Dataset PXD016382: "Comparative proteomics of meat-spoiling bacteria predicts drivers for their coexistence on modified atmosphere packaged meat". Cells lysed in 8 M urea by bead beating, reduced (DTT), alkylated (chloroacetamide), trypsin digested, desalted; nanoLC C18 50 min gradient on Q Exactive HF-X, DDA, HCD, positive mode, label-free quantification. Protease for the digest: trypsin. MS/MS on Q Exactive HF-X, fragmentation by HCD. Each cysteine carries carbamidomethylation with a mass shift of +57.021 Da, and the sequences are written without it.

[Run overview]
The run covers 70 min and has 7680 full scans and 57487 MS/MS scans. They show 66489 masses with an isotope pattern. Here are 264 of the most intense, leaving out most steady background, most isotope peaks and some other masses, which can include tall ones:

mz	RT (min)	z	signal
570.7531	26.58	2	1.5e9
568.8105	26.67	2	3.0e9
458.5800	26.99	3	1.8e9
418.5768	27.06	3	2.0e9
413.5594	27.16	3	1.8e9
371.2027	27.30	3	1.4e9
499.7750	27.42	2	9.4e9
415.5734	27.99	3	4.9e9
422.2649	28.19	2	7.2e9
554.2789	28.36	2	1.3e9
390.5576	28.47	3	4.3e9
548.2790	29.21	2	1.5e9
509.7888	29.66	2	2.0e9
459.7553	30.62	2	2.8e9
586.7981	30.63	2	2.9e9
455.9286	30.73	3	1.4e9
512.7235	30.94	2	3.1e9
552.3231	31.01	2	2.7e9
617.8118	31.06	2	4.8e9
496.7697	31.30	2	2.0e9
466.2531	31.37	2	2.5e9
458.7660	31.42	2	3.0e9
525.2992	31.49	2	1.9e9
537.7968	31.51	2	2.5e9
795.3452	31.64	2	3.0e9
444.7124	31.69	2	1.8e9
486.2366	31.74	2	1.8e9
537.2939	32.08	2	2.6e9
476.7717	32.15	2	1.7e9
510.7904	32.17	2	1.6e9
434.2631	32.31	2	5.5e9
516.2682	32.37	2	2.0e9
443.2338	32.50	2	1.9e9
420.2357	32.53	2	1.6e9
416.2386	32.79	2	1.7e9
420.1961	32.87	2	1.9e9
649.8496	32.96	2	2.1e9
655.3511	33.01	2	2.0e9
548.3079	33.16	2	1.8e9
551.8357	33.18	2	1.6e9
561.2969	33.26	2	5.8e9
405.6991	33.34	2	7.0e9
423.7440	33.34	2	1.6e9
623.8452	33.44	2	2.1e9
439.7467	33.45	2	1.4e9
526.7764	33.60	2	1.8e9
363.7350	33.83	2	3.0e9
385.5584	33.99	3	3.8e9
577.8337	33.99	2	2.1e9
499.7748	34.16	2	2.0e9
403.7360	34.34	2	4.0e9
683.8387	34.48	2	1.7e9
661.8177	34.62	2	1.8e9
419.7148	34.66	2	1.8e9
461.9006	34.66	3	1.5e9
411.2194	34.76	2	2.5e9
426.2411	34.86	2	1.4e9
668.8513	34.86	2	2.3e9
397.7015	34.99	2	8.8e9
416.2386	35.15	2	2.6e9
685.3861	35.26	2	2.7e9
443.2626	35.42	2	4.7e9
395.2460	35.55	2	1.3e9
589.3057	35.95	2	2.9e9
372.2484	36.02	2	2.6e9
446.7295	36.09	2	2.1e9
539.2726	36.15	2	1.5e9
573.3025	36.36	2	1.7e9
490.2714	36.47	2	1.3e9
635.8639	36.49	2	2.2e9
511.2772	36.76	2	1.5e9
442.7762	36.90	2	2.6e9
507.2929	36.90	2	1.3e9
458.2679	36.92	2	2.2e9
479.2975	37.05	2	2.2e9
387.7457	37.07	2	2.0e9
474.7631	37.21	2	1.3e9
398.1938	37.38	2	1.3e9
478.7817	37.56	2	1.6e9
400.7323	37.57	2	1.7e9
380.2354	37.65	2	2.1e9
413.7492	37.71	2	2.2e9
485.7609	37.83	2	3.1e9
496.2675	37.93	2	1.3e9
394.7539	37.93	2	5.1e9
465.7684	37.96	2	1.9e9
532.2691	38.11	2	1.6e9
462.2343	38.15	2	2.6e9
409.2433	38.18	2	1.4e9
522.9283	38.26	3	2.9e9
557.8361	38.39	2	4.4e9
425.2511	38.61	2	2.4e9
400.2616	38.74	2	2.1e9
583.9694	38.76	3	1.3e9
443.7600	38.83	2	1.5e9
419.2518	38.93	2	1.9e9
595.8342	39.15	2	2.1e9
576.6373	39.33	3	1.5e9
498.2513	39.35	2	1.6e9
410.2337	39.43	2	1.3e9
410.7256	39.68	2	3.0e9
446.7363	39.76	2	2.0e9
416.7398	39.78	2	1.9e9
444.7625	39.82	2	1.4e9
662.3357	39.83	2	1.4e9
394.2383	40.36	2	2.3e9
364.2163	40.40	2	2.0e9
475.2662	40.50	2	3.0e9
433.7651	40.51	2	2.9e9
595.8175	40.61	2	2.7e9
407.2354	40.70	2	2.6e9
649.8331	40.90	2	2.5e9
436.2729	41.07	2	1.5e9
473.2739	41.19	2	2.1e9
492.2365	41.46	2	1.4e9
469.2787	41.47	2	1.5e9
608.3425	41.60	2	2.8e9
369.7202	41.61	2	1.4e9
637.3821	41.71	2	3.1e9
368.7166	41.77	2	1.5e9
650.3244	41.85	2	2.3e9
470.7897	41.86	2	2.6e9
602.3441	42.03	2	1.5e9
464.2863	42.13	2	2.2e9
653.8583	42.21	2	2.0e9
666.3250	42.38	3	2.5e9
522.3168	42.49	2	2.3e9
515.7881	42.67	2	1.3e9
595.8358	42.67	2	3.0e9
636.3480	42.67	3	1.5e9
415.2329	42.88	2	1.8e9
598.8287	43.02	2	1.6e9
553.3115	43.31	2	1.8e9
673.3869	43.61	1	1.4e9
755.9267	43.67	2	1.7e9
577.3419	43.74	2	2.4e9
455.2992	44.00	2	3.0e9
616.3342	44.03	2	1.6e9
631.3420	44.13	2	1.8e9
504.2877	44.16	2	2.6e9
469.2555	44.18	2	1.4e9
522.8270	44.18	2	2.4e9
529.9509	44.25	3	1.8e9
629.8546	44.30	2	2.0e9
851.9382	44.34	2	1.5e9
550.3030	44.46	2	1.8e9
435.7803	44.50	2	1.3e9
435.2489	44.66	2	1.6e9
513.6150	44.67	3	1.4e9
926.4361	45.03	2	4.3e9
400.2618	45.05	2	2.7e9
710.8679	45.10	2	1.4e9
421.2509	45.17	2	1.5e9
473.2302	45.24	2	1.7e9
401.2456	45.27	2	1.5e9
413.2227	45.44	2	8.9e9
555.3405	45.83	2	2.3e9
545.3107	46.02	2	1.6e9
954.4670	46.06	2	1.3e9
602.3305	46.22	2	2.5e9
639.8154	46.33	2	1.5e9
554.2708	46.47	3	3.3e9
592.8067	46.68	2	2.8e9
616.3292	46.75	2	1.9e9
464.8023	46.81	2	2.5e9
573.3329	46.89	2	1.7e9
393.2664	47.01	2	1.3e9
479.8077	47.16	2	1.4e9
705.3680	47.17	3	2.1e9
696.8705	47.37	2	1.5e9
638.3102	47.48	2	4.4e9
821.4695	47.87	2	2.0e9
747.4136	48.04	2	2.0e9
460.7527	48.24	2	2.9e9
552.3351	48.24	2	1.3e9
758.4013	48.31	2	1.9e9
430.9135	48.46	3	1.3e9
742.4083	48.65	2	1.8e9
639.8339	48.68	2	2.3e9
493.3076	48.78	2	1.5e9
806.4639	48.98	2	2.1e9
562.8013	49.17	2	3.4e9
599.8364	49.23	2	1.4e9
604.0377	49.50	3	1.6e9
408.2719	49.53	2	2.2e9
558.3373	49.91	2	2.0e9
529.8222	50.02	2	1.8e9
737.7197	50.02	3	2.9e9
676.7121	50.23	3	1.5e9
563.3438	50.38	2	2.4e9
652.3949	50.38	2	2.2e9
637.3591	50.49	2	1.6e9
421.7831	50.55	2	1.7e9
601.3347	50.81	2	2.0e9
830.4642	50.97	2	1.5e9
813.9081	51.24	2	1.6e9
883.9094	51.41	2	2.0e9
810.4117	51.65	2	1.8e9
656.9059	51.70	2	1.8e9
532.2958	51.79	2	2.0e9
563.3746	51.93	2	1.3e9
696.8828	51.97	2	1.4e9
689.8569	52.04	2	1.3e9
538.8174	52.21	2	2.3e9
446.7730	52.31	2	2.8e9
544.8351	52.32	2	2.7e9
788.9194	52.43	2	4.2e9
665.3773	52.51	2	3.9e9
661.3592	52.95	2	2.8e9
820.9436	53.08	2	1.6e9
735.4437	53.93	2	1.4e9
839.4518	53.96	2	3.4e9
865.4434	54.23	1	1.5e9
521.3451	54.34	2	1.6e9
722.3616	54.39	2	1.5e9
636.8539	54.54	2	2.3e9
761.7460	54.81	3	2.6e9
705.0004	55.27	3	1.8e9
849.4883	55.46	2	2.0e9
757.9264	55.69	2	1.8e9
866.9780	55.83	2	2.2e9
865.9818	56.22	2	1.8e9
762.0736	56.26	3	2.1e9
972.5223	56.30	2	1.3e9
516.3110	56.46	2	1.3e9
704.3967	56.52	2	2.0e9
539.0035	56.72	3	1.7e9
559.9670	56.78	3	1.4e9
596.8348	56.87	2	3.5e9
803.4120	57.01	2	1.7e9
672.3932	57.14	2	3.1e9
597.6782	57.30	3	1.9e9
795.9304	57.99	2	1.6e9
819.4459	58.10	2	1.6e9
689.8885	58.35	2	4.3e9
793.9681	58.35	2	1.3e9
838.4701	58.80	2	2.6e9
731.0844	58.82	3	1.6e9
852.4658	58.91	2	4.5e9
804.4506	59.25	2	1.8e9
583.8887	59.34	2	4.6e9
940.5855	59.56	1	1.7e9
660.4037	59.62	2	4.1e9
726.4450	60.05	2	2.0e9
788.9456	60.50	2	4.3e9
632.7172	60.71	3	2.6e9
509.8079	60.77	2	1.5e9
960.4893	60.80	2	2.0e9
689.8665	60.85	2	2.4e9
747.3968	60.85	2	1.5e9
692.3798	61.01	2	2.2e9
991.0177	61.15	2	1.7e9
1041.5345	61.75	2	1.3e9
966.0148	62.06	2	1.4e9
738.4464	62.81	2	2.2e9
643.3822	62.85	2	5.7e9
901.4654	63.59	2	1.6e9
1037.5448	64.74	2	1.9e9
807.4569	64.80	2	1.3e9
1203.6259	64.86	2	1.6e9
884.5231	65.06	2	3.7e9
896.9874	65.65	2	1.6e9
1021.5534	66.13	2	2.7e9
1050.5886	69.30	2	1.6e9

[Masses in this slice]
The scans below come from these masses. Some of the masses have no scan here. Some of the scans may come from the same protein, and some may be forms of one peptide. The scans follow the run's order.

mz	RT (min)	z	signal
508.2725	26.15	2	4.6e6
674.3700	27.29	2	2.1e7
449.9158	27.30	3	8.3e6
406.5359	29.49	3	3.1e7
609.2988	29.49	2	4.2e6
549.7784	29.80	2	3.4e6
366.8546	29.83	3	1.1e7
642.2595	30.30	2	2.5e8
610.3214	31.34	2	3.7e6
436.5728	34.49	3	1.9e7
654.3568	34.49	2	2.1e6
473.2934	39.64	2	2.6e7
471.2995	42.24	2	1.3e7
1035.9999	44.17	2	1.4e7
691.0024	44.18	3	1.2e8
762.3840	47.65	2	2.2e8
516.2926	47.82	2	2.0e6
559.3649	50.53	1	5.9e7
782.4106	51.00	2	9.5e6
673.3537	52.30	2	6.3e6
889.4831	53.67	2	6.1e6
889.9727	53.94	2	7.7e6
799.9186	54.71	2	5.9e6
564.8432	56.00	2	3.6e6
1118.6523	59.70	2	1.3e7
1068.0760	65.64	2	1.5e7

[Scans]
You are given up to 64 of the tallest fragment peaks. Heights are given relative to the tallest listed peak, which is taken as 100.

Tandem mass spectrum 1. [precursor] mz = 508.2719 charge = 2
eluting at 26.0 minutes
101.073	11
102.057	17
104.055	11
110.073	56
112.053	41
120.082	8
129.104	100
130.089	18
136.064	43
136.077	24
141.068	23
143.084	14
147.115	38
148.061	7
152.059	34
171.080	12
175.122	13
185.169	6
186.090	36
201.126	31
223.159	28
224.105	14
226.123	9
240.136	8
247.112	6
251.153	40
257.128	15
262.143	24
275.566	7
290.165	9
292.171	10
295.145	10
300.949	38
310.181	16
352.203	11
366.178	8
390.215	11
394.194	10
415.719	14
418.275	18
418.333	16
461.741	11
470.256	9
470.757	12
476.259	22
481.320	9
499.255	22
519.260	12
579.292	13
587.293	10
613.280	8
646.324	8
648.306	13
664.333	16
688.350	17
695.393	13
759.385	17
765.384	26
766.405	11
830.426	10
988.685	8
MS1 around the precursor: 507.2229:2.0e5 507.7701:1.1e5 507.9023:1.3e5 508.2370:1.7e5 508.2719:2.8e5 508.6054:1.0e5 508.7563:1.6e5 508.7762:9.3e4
Annotated peaks:
147.12 → y(1)
310.18 → y(2)
664.33 → y(5)
765.38 → y(6)
251.15 → b(2)
352.20 → b(3)
129.10 → y(1)-H2O
130.09 → y(1)-NH3
292.17 → y(2)-H2O
646.32 → y(5)-H2O
688.35 → b(6)-H2O
223.16 → a(2)
101.07 → Q immonium
102.06 → E immonium
110.07 → H immonium
136.08 → Y immonium
ID: HLTPQEYK
Est. probability: 85%
Protein: RNA polymerase subunit sigma-70 (deoR, A0A1D2LIC1)

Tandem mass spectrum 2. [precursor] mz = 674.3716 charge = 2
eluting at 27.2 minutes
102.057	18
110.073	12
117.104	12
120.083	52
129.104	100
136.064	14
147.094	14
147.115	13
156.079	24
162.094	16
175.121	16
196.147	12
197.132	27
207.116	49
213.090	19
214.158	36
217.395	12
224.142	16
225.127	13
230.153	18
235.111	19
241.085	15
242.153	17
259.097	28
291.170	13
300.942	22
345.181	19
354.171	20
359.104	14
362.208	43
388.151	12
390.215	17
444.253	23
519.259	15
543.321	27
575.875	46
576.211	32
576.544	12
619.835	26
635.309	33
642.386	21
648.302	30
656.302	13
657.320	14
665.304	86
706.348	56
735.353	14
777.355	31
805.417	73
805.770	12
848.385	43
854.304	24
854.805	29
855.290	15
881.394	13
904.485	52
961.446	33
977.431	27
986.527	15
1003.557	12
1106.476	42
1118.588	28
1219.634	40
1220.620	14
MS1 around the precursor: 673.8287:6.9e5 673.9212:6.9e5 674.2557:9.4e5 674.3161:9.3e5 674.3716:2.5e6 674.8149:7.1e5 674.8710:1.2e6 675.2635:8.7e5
Annotated peaks:
147.12 → y(1)
291.17 → y(3)
362.21 → y(4)
635.31 → y(7)
706.35 → y(8)
805.42 → y(9)
904.49 → y(10)
1003.56 → y(11)
1118.59 → y(12)
1219.63 → y(13)
230.15 → b(2)
345.18 → b(3)
444.25 → b(4)
543.32 → b(5)
642.39 → b(6)
986.53 → b(10)
129.10 → y(1)-H2O
ID: KTDVVVAGTDAGSK
Est. probability: 99%
Protein: DNA ligase (ligA, A0A1D2LXL3)

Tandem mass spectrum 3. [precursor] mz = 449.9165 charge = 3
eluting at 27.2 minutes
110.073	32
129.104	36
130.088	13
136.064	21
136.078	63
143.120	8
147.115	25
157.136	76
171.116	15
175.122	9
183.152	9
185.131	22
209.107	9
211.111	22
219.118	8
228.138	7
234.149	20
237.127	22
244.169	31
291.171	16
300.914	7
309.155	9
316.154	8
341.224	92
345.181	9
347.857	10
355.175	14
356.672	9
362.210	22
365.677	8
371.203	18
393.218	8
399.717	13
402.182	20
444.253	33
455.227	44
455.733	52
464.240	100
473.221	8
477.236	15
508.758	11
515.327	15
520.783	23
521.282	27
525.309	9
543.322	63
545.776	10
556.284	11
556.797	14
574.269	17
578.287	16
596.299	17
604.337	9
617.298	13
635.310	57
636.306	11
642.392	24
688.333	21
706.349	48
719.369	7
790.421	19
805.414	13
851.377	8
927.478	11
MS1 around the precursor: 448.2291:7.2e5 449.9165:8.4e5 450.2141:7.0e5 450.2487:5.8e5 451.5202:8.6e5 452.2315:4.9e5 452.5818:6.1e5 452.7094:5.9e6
Same neutral mass as scan 2, in a different charge state and at about the same time. Recurring here: scan 2's b(5), b(6), y(1), y(3), y(4), y(7), y(8) and y(9).
Annotated peaks:
147.12 → y(1)
234.15 → y(2)
291.17 → y(3)
362.21 → y(4)
477.24 → y(5)
578.29 → y(6)
635.31 → y(7)
706.35 → y(8)
805.41 → y(9)
345.18 → b(3)
444.25 → b(4)
543.32 → b(5)
642.39 → b(6)
129.10 → y(1)-H2O
130.09 → y(1)-NH3
617.30 → y(7)-H2O
309.16 → y(7)-H2O^2+
688.33 → y(8)-H2O
525.31 → b(5)-H2O
515.33 → a(5)
228.14 → internal VAG
316.15 → internal TDV
ID: KTDVVVAGTDAGSK
Est. probability: 99%
Protein: DNA ligase (ligA, A0A1D2LXL3)

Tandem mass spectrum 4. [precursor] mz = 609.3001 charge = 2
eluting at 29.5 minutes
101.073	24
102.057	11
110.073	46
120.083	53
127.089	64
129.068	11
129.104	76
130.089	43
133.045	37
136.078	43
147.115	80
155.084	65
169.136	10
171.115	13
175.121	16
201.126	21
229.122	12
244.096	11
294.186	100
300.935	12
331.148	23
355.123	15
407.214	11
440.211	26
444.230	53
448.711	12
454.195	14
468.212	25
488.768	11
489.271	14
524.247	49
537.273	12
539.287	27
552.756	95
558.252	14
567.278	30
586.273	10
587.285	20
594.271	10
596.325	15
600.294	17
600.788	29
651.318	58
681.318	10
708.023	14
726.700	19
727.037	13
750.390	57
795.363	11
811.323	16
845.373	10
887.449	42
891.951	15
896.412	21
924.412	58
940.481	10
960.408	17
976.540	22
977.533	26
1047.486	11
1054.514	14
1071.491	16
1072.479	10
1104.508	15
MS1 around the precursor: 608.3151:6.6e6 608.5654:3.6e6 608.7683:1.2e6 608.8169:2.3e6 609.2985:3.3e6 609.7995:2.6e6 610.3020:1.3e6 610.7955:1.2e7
Annotated peaks:
147.12 → y(1)
294.19 → y(2)
537.27 → y(4)
651.32 → y(5)
750.39 → y(6)
887.45 → y(7)
444.23 → y(7)^2+
1047.49 → y(8)
524.25 → y(8)^2+
1104.51 → y(9)
552.76 → y(9)^2+
171.12 → b(2)
331.15 → b(3)
468.21 → b(4)
567.28 → b(5)
681.32 → b(6)
795.36 → b(7)
924.41 → b(8)
1071.49 → b(9)
129.10 → y(1)-H2O
130.09 → y(1)-NH3
454.20 → b(8)-NH3^2+
440.21 → a(4)
539.29 → a(5)
896.41 → a(8)
600.29 → prec-H2O^2+
600.79 → prec-NH3^2+
244.10 → internal NE
355.12 → internal GCH
102.06 → E immonium
110.07 → H immonium
120.08 → F immonium
133.05 → C(cam) immonium
ID: IGCHVNNEFK
Est. probability: 99%
Protein: DNA ligase (ligA, A0A1D2LXL3)

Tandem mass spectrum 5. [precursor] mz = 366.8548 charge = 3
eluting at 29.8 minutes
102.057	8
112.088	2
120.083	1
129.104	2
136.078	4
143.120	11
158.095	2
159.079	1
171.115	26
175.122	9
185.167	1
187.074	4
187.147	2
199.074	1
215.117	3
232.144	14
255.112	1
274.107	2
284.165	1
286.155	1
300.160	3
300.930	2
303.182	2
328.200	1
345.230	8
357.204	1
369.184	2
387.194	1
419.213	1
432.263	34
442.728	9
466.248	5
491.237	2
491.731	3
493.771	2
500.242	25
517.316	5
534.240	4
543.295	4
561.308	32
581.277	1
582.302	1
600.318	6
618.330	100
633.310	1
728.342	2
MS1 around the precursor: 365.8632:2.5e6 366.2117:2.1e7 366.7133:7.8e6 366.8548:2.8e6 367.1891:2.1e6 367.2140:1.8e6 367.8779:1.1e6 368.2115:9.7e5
Annotated peaks:
175.12 → y(1)
303.18 → y(2)
466.25 → y(3)
581.28 → y(4)
728.34 → y(5)
442.73 → y(6)^2+
500.24 → y(7)^2+
633.31 → b(5)
158.10 → y(1)-NH3
286.16 → y(2)-NH3
491.24 → y(7)-H2O^2+
491.73 → y(7)-NH3^2+
112.09 → R-NH3 immonium
120.08 → F immonium
136.08 → Y immonium
ID: VDRFDYQR
Est. probability: 99%
Protein: DNA ligase (ligA, A0A1D2LXL3)
Probable second peptide in the scan: LGESIGR (2+, m/z 366.21): b(2) 171.12, y(2) 232.14, b(3) 300.16, y(3) 345.23, b(4) 387.19, y(4) 432.26, y(5) 561.31, y(6) 618.33

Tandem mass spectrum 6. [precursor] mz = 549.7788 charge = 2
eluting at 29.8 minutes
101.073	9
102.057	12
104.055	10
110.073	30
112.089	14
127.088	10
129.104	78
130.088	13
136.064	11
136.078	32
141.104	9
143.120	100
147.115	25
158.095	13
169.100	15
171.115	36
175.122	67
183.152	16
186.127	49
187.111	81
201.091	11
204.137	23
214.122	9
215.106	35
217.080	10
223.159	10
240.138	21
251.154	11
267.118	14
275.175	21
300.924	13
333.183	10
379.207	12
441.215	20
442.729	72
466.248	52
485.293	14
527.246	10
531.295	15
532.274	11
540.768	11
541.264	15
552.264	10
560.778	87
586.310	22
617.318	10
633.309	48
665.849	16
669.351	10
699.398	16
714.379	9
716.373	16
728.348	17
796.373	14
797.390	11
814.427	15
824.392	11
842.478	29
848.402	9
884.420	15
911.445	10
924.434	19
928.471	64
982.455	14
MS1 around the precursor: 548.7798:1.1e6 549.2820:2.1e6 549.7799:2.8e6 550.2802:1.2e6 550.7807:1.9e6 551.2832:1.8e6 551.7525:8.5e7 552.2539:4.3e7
The same neutral mass as scan 5, at another charge and at about the same time. Recurring here: scan 5's b(5), y(1), y(3), y(5) and y(6)^2+.
Annotated peaks:
175.12 → y(1)
466.25 → y(3)
728.35 → y(5)
442.73 → y(6)^2+
215.11 → b(2)
633.31 → b(5)
796.37 → b(6)
924.43 → b(7)
158.10 → y(1)-NH3
982.46 → y(7)-NH3
187.11 → a(2)
540.77 → prec-H2O^2+
541.26 → prec-NH3^2+
101.07 → Q immonium
112.09 → R-NH3 immonium
136.08 → Y immonium
ID: VDRFDYQR
Est. probability: 99%
Protein: DNA ligase (ligA, A0A1D2LXL3)

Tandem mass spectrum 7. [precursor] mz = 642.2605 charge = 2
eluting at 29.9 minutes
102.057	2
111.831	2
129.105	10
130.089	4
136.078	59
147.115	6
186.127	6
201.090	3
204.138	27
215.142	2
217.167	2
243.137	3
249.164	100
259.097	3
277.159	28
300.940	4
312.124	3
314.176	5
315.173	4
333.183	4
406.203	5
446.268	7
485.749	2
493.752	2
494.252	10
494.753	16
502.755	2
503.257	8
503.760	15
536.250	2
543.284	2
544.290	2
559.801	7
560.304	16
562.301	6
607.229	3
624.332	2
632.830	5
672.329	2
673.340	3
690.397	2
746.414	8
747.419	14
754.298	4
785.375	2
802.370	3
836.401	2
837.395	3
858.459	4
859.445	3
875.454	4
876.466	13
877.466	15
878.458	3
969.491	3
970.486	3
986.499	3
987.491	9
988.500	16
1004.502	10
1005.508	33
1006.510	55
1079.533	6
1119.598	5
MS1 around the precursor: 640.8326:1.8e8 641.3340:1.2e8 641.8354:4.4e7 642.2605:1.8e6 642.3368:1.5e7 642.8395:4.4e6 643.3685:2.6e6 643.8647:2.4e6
Annotated peaks: none made
ID: unknown

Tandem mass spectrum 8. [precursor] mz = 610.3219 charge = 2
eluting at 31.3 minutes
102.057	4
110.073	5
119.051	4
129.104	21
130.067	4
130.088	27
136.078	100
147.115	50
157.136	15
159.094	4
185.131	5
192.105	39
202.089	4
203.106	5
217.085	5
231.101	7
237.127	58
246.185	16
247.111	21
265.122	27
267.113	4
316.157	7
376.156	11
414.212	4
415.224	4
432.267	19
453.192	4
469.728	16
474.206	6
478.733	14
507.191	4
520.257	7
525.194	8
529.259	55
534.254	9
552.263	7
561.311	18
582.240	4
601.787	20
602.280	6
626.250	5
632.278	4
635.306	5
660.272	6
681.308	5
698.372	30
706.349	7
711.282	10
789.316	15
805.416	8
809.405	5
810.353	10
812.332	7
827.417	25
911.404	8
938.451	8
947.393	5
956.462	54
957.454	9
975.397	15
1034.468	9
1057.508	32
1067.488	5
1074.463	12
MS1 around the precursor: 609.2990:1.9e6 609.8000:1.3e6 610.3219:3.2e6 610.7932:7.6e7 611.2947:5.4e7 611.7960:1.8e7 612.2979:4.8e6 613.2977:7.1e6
Compared with scan 3, the neutral mass is about 128.10 Da lighter. The peaks in common include scan 3's y(1), y(7), y(8) and y(9). Shifted by that mass: that scan's b(3) to 217.09 (b(2) here), b(4) to 316.16 (b(3) here), b(5) to 415.22 (b(4) here).
Annotated peaks:
147.12 → y(1)
635.31 → y(7)
706.35 → y(8)
805.42 → y(9)
217.09 → b(2)
316.16 → b(3)
415.22 → b(4)
129.10 → y(1)-H2O
130.09 → y(1)-NH3
ID: TDVVVAGTDAGSK
Est. probability: 85%
Protein: DNA ligase (ligA, A0A1D2LXL3)
Probable second peptide in the scan: YTEEHEWVK (2+, m/z 610.79): y(2) 246.19, b(2) 265.12, y(3) 432.27, y(4) 561.31, b(5) 660.27, y(5) 698.37, b(6) 789.32, y(6) 827.42, y(7) 956.46, b(7) 975.40, y(8) 1057.51, b(8) 1074.46

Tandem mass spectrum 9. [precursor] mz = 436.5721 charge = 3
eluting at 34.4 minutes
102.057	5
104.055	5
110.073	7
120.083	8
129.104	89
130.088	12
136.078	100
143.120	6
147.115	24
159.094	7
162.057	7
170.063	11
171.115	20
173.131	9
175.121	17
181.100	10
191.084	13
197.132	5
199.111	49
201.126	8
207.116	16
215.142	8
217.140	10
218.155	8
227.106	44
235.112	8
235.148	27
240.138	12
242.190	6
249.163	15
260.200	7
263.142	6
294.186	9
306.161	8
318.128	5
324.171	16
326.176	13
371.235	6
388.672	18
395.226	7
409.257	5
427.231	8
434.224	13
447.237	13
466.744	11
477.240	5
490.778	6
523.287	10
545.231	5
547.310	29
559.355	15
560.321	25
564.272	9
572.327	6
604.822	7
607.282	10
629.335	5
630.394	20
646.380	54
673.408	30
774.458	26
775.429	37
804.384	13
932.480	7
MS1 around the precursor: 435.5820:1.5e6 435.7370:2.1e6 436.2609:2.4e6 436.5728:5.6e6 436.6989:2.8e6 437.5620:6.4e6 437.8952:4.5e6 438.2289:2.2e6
Annotated peaks:
260.20 → y(2)
804.38 → y(7)
932.48 → y(8)
466.74 → y(8)^2+
523.29 → y(9)^2+
604.82 → y(10)^2+
263.14 → b(2)
242.19 → y(2)-H2O
371.24 → y(3)-NH3
235.15 → a(2)
102.06 → E immonium
136.08 → Y immonium
ID: VYLKDEGDQKL
Est. probability: 99%
Protein: DNA ligase (ligA, A0A1D2LXL3)

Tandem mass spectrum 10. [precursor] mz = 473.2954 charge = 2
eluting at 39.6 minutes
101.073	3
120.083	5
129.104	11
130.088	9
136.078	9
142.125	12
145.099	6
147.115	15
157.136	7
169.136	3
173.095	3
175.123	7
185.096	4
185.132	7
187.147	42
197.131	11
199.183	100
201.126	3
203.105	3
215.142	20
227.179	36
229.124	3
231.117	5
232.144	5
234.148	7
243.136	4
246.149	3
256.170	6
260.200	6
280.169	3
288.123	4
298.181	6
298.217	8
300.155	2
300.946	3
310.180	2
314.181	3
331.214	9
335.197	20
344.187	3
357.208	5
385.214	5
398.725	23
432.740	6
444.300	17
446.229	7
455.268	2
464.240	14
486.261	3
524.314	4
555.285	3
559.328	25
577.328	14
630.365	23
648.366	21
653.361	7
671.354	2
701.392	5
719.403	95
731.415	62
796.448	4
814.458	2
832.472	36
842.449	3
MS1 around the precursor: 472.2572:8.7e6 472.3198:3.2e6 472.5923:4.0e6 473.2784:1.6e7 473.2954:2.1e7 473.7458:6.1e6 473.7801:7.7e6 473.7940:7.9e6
Annotated peaks:
147.12 → y(1)
234.15 → y(2)
335.20 → y(3)
464.24 → y(4)
577.33 → y(5)
648.37 → y(6)
719.40 → y(7)
227.18 → b(2)
298.22 → b(3)
129.10 → y(1)-H2O
130.09 → y(1)-NH3
446.23 → y(4)-H2O
701.39 → y(7)-H2O
199.18 → a(2)
157.14 → internal LA-CO
185.13 → internal LA
215.14 → internal IE-CO
243.14 → internal IE
256.17 → internal LAA
344.19 → internal IET
385.21 → internal AAIE
ID: LLAAIETSK
Est. probability: 90%
Protein: DNA ligase (ligA, A0A1D2LXL3)

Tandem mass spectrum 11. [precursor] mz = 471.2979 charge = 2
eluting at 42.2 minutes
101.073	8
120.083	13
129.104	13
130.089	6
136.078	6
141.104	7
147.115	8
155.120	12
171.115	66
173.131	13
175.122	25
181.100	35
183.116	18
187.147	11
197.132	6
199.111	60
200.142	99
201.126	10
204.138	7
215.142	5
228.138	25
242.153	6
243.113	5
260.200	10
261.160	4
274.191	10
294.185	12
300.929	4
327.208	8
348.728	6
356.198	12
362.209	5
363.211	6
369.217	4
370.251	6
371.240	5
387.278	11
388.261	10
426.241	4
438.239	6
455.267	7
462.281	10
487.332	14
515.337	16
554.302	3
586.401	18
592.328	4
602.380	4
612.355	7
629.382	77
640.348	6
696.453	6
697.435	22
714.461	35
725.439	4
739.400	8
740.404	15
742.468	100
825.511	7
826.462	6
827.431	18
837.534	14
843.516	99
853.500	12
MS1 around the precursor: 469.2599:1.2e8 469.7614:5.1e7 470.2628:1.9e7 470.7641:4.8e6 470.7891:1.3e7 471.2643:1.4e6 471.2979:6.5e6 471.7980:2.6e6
Annotated peaks:
147.12 → y(1)
260.20 → y(2)
388.26 → y(3)
487.33 → y(4)
586.40 → y(5)
714.46 → y(6)
228.14 → b(2)
356.20 → b(3)
455.27 → b(4)
129.10 → y(1)-H2O
130.09 → y(1)-NH3
370.25 → y(3)-H2O
697.44 → y(6)-NH3
438.24 → b(4)-NH3
200.14 → a(2)
327.21 → internal QVV
101.07 → Q immonium
ID: NIQVVQLK
Est. probability: 95%
Protein: RNA polymerase subunit sigma-70 (deoR, A0A1D2LIC1)

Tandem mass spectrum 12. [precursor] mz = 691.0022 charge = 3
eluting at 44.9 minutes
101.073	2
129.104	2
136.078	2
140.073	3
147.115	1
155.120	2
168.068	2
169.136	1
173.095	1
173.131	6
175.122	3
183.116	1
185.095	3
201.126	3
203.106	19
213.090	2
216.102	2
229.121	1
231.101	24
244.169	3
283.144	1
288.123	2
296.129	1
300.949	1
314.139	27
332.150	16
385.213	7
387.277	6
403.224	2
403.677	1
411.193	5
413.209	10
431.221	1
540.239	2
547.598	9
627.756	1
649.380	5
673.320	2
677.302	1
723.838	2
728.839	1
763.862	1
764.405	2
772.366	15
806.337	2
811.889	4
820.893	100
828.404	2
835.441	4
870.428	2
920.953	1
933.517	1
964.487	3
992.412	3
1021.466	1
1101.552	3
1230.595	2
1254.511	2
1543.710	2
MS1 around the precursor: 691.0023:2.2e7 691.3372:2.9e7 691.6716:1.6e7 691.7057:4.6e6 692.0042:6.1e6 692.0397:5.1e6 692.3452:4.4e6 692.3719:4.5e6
Annotated peaks:
175.12 → y(1)
387.28 → y(3)
649.38 → y(5)
764.41 → y(6)
835.44 → y(7)
964.49 → y(8)
1101.55 → y(9)
1230.60 → y(10)
673.32 → y(11)^2+
723.84 → y(12)^2+
772.37 → y(13)^2+
820.89 → y(14)^2+
870.43 → y(15)^2+
920.95 → y(16)^2+
231.10 → b(2)
332.15 → b(3)
431.22 → b(4)
811.89 → y(14)-H2O^2+
213.09 → b(2)-H2O
314.14 → b(3)-H2O
413.21 → b(4)-H2O
203.11 → a(2)
403.22 → a(4)
173.13 → internal TV-CO
183.12 → internal TV-H2O
201.13 → internal TV
229.12 → internal DI
411.19 → internal PPTD
540.24 → internal PPTDE
677.30 → internal PPTDEH
ID: TETVPPTDEHEADFDIVR
Est. probability: 99%
Protein: Ribosome hibernation promoting factor (raiA, A0A1D2KJE2)

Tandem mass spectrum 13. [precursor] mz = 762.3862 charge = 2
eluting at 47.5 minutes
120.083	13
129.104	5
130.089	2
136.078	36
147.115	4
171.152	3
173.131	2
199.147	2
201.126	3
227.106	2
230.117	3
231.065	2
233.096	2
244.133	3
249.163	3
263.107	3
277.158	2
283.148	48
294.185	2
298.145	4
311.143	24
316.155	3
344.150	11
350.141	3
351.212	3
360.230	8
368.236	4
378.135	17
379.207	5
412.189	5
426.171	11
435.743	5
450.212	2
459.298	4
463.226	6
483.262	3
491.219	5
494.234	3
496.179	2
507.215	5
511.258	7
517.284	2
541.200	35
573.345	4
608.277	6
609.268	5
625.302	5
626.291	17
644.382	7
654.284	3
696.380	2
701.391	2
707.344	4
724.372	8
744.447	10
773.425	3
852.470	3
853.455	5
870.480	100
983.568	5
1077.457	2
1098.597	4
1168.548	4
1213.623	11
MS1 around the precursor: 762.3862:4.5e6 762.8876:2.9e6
Annotated peaks:
147.12 → y(1)
360.23 → y(3)
459.30 → y(4)
573.35 → y(5)
644.38 → y(6)
773.43 → y(7)
870.48 → y(8)
435.74 → y(8)^2+
983.57 → y(9)
1098.60 → y(10)
1213.62 → y(11)
311.14 → b(2)
426.17 → b(3)
541.20 → b(4)
654.28 → b(5)
129.10 → y(1)-H2O
130.09 → y(1)-NH3
852.47 → y(8)-H2O
853.46 → y(8)-NH3
283.15 → a(2)
626.29 → a(5)
227.11 → internal PE
231.07 → internal DD
263.11 → internal FD
298.15 → internal PEA
344.15 → internal DDI
378.14 → internal FDD
412.19 → internal PEAN
491.22 → internal FDDI
511.26 → internal PEANV
625.30 → internal PEANVN
120.08 → F immonium
136.08 → Y immonium
ID: YFDDIPEANVNVK
Est. probability: 99%
Protein: Ribosome hibernation promoting factor (raiA, A0A1D2KJE2)

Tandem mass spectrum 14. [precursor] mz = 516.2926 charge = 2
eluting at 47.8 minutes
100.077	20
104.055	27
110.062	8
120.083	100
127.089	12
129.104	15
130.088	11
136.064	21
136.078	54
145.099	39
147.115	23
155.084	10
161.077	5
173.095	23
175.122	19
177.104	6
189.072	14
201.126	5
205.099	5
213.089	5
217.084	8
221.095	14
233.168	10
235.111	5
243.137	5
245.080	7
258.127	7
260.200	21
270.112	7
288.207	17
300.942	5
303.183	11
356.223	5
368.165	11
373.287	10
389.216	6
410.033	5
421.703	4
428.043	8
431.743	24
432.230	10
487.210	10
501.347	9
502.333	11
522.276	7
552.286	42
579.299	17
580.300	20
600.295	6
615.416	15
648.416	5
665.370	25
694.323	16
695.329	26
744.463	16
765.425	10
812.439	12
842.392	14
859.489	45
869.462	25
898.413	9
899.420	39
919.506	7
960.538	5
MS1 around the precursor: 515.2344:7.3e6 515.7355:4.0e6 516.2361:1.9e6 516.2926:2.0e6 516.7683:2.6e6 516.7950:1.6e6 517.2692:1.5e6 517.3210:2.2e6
Annotated peaks:
147.12 → y(1)
260.20 → y(2)
373.29 → y(3)
502.33 → y(4)
615.42 → y(5)
744.46 → y(6)
859.49 → y(7)
173.10 → b(2)
129.10 → y(1)-H2O
130.09 → y(1)-NH3
155.08 → b(2)-H2O
270.11 → b(3)-H2O
145.10 → a(2)
356.22 → internal IEL
487.21 → internal DEIE
ID: TADEIELLK
Est. probability: 99%
Protein: RNA polymerase subunit sigma-70 (deoR, A0A1D2LIC1)

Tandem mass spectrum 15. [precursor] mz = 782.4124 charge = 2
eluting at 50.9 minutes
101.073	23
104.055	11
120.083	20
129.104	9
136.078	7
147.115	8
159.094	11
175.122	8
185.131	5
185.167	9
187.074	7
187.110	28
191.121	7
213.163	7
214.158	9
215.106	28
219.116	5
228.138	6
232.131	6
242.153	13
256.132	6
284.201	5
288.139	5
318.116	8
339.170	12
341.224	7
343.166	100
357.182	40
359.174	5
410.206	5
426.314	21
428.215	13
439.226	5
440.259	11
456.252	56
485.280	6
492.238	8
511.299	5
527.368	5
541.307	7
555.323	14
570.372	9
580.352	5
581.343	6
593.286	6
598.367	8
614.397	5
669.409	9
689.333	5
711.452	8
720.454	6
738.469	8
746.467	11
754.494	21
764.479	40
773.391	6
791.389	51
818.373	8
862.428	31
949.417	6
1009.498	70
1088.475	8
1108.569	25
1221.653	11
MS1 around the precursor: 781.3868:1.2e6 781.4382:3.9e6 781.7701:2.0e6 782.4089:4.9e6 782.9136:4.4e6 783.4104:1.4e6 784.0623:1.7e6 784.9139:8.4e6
Annotated peaks:
147.12 → y(1)
492.24 → y(4)
593.29 → y(5)
791.39 → y(7)
862.43 → y(8)
1009.50 → y(9)
1108.57 → y(10)
1221.65 → y(11)
215.11 → b(2)
343.17 → b(3)
456.25 → b(4)
555.32 → b(5)
129.10 → y(1)-H2O
439.23 → b(4)-NH3
187.11 → a(2)
185.17 → internal LV-CO
191.12 → internal FA-CO
213.16 → internal LV
214.16 → internal QL-CO
219.12 → internal FA
228.14 → internal VQ
242.15 → internal QL
341.22 → internal VQL
101.07 → Q immonium
120.08 → F immonium
ID: DVQLVFAPTTSEEK
Est. probability: 99%
Protein: RNA polymerase subunit sigma-70 (deoR, A0A1D2LIC1)

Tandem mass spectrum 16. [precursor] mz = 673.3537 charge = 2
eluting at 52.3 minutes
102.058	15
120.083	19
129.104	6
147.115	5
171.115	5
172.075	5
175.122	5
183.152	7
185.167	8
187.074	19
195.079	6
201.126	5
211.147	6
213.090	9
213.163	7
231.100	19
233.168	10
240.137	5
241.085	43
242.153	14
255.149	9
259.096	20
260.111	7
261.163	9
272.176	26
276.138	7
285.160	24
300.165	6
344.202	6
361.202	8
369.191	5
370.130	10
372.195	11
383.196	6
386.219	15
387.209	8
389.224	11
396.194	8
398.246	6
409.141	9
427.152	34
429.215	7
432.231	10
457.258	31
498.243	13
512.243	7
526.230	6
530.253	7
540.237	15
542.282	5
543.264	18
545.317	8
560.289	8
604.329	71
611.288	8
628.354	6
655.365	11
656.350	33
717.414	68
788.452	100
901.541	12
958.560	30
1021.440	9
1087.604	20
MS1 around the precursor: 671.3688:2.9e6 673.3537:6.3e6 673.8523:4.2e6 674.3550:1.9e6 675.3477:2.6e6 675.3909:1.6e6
Annotated peaks:
175.12 → y(1)
272.18 → y(2)
386.22 → y(3)
457.26 → y(4)
604.33 → y(5)
717.41 → y(6)
788.45 → y(7)
901.54 → y(8)
958.56 → y(9)
1087.60 → y(10)
259.10 → b(2)
255.15 → y(2)-NH3
369.19 → y(3)-NH3
241.09 → b(2)-H2O
370.13 → b(3)-H2O
427.15 → b(4)-H2O
540.24 → b(5)-H2O
102.06 → a(1)
231.10 → a(2)
171.12 → internal GL
187.07 → internal EG
233.17 → internal LF-CO
242.15 → internal GLA
261.16 → internal LF
120.08 → F immonium
ID: EEEGLALFANPR
Est. probability: 99%
Protein: DNA ligase (ligA, A0A1D2LXL3)

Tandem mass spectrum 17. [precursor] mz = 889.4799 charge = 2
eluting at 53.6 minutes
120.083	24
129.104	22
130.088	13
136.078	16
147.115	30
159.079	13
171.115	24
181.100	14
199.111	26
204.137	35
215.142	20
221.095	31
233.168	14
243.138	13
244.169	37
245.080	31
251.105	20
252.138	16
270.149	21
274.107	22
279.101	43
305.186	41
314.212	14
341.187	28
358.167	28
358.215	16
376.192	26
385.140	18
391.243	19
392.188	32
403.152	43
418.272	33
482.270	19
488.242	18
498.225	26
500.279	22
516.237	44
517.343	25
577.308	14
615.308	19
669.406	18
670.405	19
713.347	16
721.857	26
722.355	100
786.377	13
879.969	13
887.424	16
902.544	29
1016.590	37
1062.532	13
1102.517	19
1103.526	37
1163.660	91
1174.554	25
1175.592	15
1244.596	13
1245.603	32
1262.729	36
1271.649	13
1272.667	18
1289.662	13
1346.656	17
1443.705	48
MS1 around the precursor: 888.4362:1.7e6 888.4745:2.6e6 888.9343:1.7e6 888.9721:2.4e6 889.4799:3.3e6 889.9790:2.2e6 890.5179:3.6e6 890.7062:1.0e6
Annotated peaks:
147.12 → y(1)
204.14 → y(2)
305.19 → y(3)
418.27 → y(4)
517.34 → y(5)
902.54 → y(9)
1016.59 → y(10)
1163.66 → y(11)
1262.73 → y(12)
159.08 → b(2)
274.11 → b(3)
403.15 → b(4)
516.24 → b(5)
615.31 → b(6)
129.10 → y(1)-H2O
130.09 → y(1)-NH3
500.28 → y(10)-NH3^2+
385.14 → b(4)-H2O
498.23 → b(5)-H2O
1244.60 → b(12)-NH3
488.24 → a(5)
314.21 → internal VLT
358.17 → internal DEL
120.08 → F immonium
ID: SADELVFNGQTVVLTGK
Est. probability: 99%
Protein: DNA ligase (ligA, A0A1D2LXL3)

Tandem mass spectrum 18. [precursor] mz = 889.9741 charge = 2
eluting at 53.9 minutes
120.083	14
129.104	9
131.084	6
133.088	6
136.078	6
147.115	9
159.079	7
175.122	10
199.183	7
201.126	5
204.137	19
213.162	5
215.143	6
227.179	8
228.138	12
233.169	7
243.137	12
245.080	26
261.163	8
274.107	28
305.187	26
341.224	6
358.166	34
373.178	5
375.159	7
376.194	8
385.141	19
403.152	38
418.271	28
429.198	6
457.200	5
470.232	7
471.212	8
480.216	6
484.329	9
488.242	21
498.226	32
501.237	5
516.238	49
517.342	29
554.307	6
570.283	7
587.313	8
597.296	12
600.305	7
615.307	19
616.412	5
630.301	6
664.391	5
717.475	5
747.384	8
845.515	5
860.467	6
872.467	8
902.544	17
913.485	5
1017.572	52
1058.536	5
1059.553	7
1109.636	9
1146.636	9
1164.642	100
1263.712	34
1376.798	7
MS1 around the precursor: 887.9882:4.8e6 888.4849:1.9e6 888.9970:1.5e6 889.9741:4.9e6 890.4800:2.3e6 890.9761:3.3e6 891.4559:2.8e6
Relative to scan 17, this peptide measures about 0.99 Da heavier. The peaks in common include that scan's b(5), b(6), y(1), y(2), y(3), y(4), y(5) and y(9). Shifted by that mass: scan 17's y(10) to 1017.57, y(11) to 1164.64, y(12) to 1263.71.
Annotated peaks:
147.12 → y(1)
204.14 → y(2)
305.19 → y(3)
418.27 → y(4)
517.34 → y(5)
616.41 → y(6)
845.52 → y(8)
902.54 → y(9)
1017.57 → y(10)
1164.64 → y(11)
1263.71 → y(12)
1376.80 → y(13)
159.08 → b(2)
274.11 → b(3)
403.15 → b(4)
516.24 → b(5)
615.31 → b(6)
129.10 → y(1)-H2O
1146.64 → y(11)-H2O
385.14 → b(4)-H2O
498.23 → b(5)-H2O
597.30 → b(6)-H2O
131.08 → a(2)
375.16 → a(4)
488.24 → a(5)
587.31 → a(6)
201.13 → internal TV
213.16 → internal LV
215.14 → internal LT
243.14 → internal EL
245.08 → internal DE
358.17 → internal DEL
120.08 → F immonium
ID: SADELVFN[Deamidated]GQTVVLTGK
Est. probability: 99%
Protein: DNA ligase (ligA, A0A1D2LXL3)

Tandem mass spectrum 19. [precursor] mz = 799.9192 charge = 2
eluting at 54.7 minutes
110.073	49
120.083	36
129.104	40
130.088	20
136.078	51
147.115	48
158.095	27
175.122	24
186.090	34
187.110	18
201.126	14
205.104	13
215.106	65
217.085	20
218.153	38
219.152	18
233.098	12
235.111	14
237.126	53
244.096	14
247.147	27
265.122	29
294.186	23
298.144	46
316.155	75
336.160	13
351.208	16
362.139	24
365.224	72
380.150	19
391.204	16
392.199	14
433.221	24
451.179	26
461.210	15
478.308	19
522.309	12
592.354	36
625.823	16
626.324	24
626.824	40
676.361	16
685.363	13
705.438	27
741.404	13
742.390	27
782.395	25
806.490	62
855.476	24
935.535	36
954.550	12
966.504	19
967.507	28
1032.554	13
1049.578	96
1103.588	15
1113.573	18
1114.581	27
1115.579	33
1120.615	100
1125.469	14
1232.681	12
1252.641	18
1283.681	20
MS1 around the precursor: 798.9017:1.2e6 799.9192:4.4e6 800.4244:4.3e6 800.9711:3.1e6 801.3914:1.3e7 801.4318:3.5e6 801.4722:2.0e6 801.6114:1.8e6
Annotated peaks:
147.12 → y(1)
218.15 → y(2)
365.22 → y(3)
478.31 → y(4)
592.35 → y(5)
705.44 → y(6)
806.49 → y(7)
935.54 → y(8)
1049.58 → y(9)
1120.62 → y(10)
1283.68 → y(11)
215.11 → b(2)
316.16 → b(3)
129.10 → y(1)-H2O
130.09 → y(1)-NH3
201.13 → y(2)-NH3
1032.55 → y(9)-NH3
1103.59 → y(10)-NH3
298.14 → b(3)-H2O
461.21 → b(4)-H2O
187.11 → a(2)
158.10 → internal AN-CO
186.09 → internal AN
217.09 → internal DT
235.11 → internal YA
237.13 → internal TY-CO
244.10 → internal NE
265.12 → internal TY
336.16 → internal TYA
362.14 → internal DTY-H2O
380.15 → internal DTY
120.08 → F immonium
136.08 → Y immonium
ID: VDTYANETLNIFAK
Est. probability: 99%
Protein: RNA polymerase subunit sigma-70 (deoR, A0A1D2LIC1)

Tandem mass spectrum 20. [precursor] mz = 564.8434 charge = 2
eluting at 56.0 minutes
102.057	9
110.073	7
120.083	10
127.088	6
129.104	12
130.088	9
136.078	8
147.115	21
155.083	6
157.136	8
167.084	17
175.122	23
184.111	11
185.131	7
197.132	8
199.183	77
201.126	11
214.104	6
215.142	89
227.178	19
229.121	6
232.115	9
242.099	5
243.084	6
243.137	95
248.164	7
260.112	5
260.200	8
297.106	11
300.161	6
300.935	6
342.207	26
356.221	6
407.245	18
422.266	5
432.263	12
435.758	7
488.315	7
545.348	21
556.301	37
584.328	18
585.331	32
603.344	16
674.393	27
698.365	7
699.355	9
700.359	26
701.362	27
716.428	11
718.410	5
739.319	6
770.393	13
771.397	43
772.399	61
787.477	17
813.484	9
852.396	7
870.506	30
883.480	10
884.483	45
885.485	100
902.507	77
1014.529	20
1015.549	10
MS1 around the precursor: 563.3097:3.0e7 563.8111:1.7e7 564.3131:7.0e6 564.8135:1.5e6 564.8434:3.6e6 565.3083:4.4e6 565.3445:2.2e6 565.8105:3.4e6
Annotated peaks:
175.12 → y(1)
432.26 → y(4)
545.35 → y(5)
674.39 → y(6)
787.48 → y(7)
902.51 → y(8)
227.18 → b(2)
342.21 → b(3)
885.49 → y(8)-NH3
199.18 → a(2)
102.06 → E immonium
ID: LIDIELSIGR
Est. probability: 99%
Protein: DNA ligase (ligA, A0A1D2LXL3)
Probable second peptide in the scan: LEIADYFVR (2+, m/z 563.31): b(2) 243.14, b(3) 356.22, y(4) 584.33, y(5) 699.36, y(6) 770.39, y(7) 883.48

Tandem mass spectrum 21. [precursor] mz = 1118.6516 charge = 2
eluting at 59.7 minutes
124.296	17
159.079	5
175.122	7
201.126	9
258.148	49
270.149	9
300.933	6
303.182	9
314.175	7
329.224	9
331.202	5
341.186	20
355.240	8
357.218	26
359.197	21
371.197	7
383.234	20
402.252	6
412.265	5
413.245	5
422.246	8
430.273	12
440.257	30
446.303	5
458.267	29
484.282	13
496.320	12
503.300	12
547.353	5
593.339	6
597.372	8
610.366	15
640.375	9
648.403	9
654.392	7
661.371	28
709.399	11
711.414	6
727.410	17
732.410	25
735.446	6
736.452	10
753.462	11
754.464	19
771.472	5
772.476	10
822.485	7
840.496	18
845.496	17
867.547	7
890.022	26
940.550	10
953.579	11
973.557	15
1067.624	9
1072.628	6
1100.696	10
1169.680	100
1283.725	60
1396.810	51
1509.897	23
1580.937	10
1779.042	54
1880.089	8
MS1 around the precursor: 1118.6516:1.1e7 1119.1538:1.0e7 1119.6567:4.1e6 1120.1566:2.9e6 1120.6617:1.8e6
Annotated peaks:
175.12 → y(1)
303.18 → y(2)
402.25 → y(3)
503.30 → y(4)
661.37 → y(6)
732.41 → y(7)
845.50 → y(8)
973.56 → y(9)
1072.63 → y(10)
1169.68 → y(11)
1283.73 → y(12)
1396.81 → y(13)
1509.90 → y(14)
1580.94 → y(15)
1779.04 → y(17)
890.02 → y(17)^2+
1880.09 → y(18)
940.55 → y(18)^2+
159.08 → b(2)
258.15 → b(3)
357.22 → b(4)
458.27 → b(5)
727.41 → b(8)
840.50 → b(9)
953.58 → b(10)
1067.62 → b(11)
440.26 → b(5)-H2O
709.40 → b(8)-H2O
822.49 → b(9)-H2O
329.22 → a(4)
430.27 → a(5)
201.13 → internal VT
270.15 → internal PTA
359.20 → internal GTTV
371.20 → internal TPTA
383.23 → internal PTAI
412.27 → internal AILN
496.32 → internal PTAIL
610.37 → internal PTAILN
ID: TGVVTPTAILNPVQLAGTTVQR
Est. probability: 99%
Protein: DNA ligase (ligA, A0A1D2LXL3)

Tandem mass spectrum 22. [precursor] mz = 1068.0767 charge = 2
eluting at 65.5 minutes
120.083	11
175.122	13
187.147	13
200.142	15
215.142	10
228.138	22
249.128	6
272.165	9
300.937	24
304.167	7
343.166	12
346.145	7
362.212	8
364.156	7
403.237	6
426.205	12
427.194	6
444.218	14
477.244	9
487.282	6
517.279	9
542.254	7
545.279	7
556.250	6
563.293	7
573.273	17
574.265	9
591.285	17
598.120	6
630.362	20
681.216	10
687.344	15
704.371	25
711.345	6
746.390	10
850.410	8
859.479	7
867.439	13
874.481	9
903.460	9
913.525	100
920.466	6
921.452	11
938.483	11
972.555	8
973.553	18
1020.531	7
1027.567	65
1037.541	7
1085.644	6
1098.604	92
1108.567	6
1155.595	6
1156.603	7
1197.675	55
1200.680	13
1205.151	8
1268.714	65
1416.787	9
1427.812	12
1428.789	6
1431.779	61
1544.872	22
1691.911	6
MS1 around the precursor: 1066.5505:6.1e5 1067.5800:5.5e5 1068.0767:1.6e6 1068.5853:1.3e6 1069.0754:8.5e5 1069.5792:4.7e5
Annotated peaks:
175.12 → y(1)
304.17 → y(2)
403.24 → y(3)
517.28 → y(4)
630.36 → y(5)
913.53 → y(8)
1027.57 → y(9)
1098.60 → y(10)
1197.68 → y(11)
1268.71 → y(12)
1431.78 → y(13)
1544.87 → y(14)
1691.91 → y(15)
228.14 → b(2)
343.17 → b(3)
444.22 → b(4)
591.29 → b(5)
704.37 → b(6)
867.44 → b(7)
938.48 → b(8)
1037.54 → b(9)
1108.57 → b(10)
426.21 → b(4)-H2O
427.19 → b(4)-NH3
573.27 → b(5)-H2O
574.27 → b(5)-NH3
687.34 → b(6)-NH3
850.41 → b(7)-NH3
920.47 → b(8)-H2O
921.45 → b(8)-NH3
1020.53 → b(9)-NH3
200.14 → a(2)
563.29 → a(5)
249.13 → internal TF
346.15 → internal DTF-H2O
362.21 → internal TFL
364.16 → internal DTF
477.24 → internal LDTF
120.08 → F immonium
ID: NLDTFLYAVANPSVLNVER
Est. probability: 99%
Protein: DNA ligase (ligA, A0A1D2LXL3)

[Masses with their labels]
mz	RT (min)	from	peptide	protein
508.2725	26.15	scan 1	HLTPQEYK	deoR
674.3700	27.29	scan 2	KTDVVVAGTDAGSK	ligA
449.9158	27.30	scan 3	KTDVVVAGTDAGSK	ligA
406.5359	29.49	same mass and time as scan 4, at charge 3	IGCHVNNEFK	ligA
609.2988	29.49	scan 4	IGCHVNNEFK	ligA
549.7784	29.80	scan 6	VDRFDYQR	ligA
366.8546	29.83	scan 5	VDRFDYQR	ligA
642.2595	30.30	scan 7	unknown	-
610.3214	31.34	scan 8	TDVVVAGTDAGSK	ligA
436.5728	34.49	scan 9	VYLKDEGDQKL	ligA
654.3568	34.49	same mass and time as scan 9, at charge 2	VYLKDEGDQKL	ligA
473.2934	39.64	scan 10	LLAAIETSK	ligA
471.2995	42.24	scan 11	NIQVVQLK	deoR
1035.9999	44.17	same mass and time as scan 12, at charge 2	TETVPPTDEHEADFDIVR	raiA
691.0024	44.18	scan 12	TETVPPTDEHEADFDIVR	raiA
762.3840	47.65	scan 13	YFDDIPEANVNVK	raiA
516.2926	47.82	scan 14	TADEIELLK	deoR
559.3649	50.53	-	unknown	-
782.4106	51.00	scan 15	DVQLVFAPTTSEEK	deoR
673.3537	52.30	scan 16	EEEGLALFANPR	ligA
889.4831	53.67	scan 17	SADELVFNGQTVVLTGK	ligA
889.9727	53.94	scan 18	SADELVFN[Deamidated]GQTVVLTGK	ligA
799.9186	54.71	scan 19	VDTYANETLNIFAK	deoR
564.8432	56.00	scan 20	LIDIELSIGR	ligA
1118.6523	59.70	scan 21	TGVVTPTAILNPVQLAGTTVQR	ligA
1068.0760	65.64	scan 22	NLDTFLYAVANPSVLNVER	ligA

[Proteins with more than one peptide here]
- Scans 1, 11, 14, 15 and 19: 5 peptides of RNA polymerase subunit sigma-70 (deoR, A0A1D2LIC1). These scans cover residues 76-89, 126-141, 149-162 and 225-233 of its 314 residues.
- Scans 2, 3, 4, 5, 6, 8, 9, 10, 16, 17, 18, 20, 21 and 22: 11 peptides of DNA ligase (ligA, A0A1D2LXL3). These scans cover residues 182-193, 212-230, 241-250, 283-290, 316-347, 487-495, 585-601, 628-641 and 660-670 of its 670 residues.
- Scans 12 and 13: 2 peptides of Ribosome hibernation promoting factor (raiA, A0A1D2KJE2). These scans cover residues 31-43 and 109-126 of its 179 residues.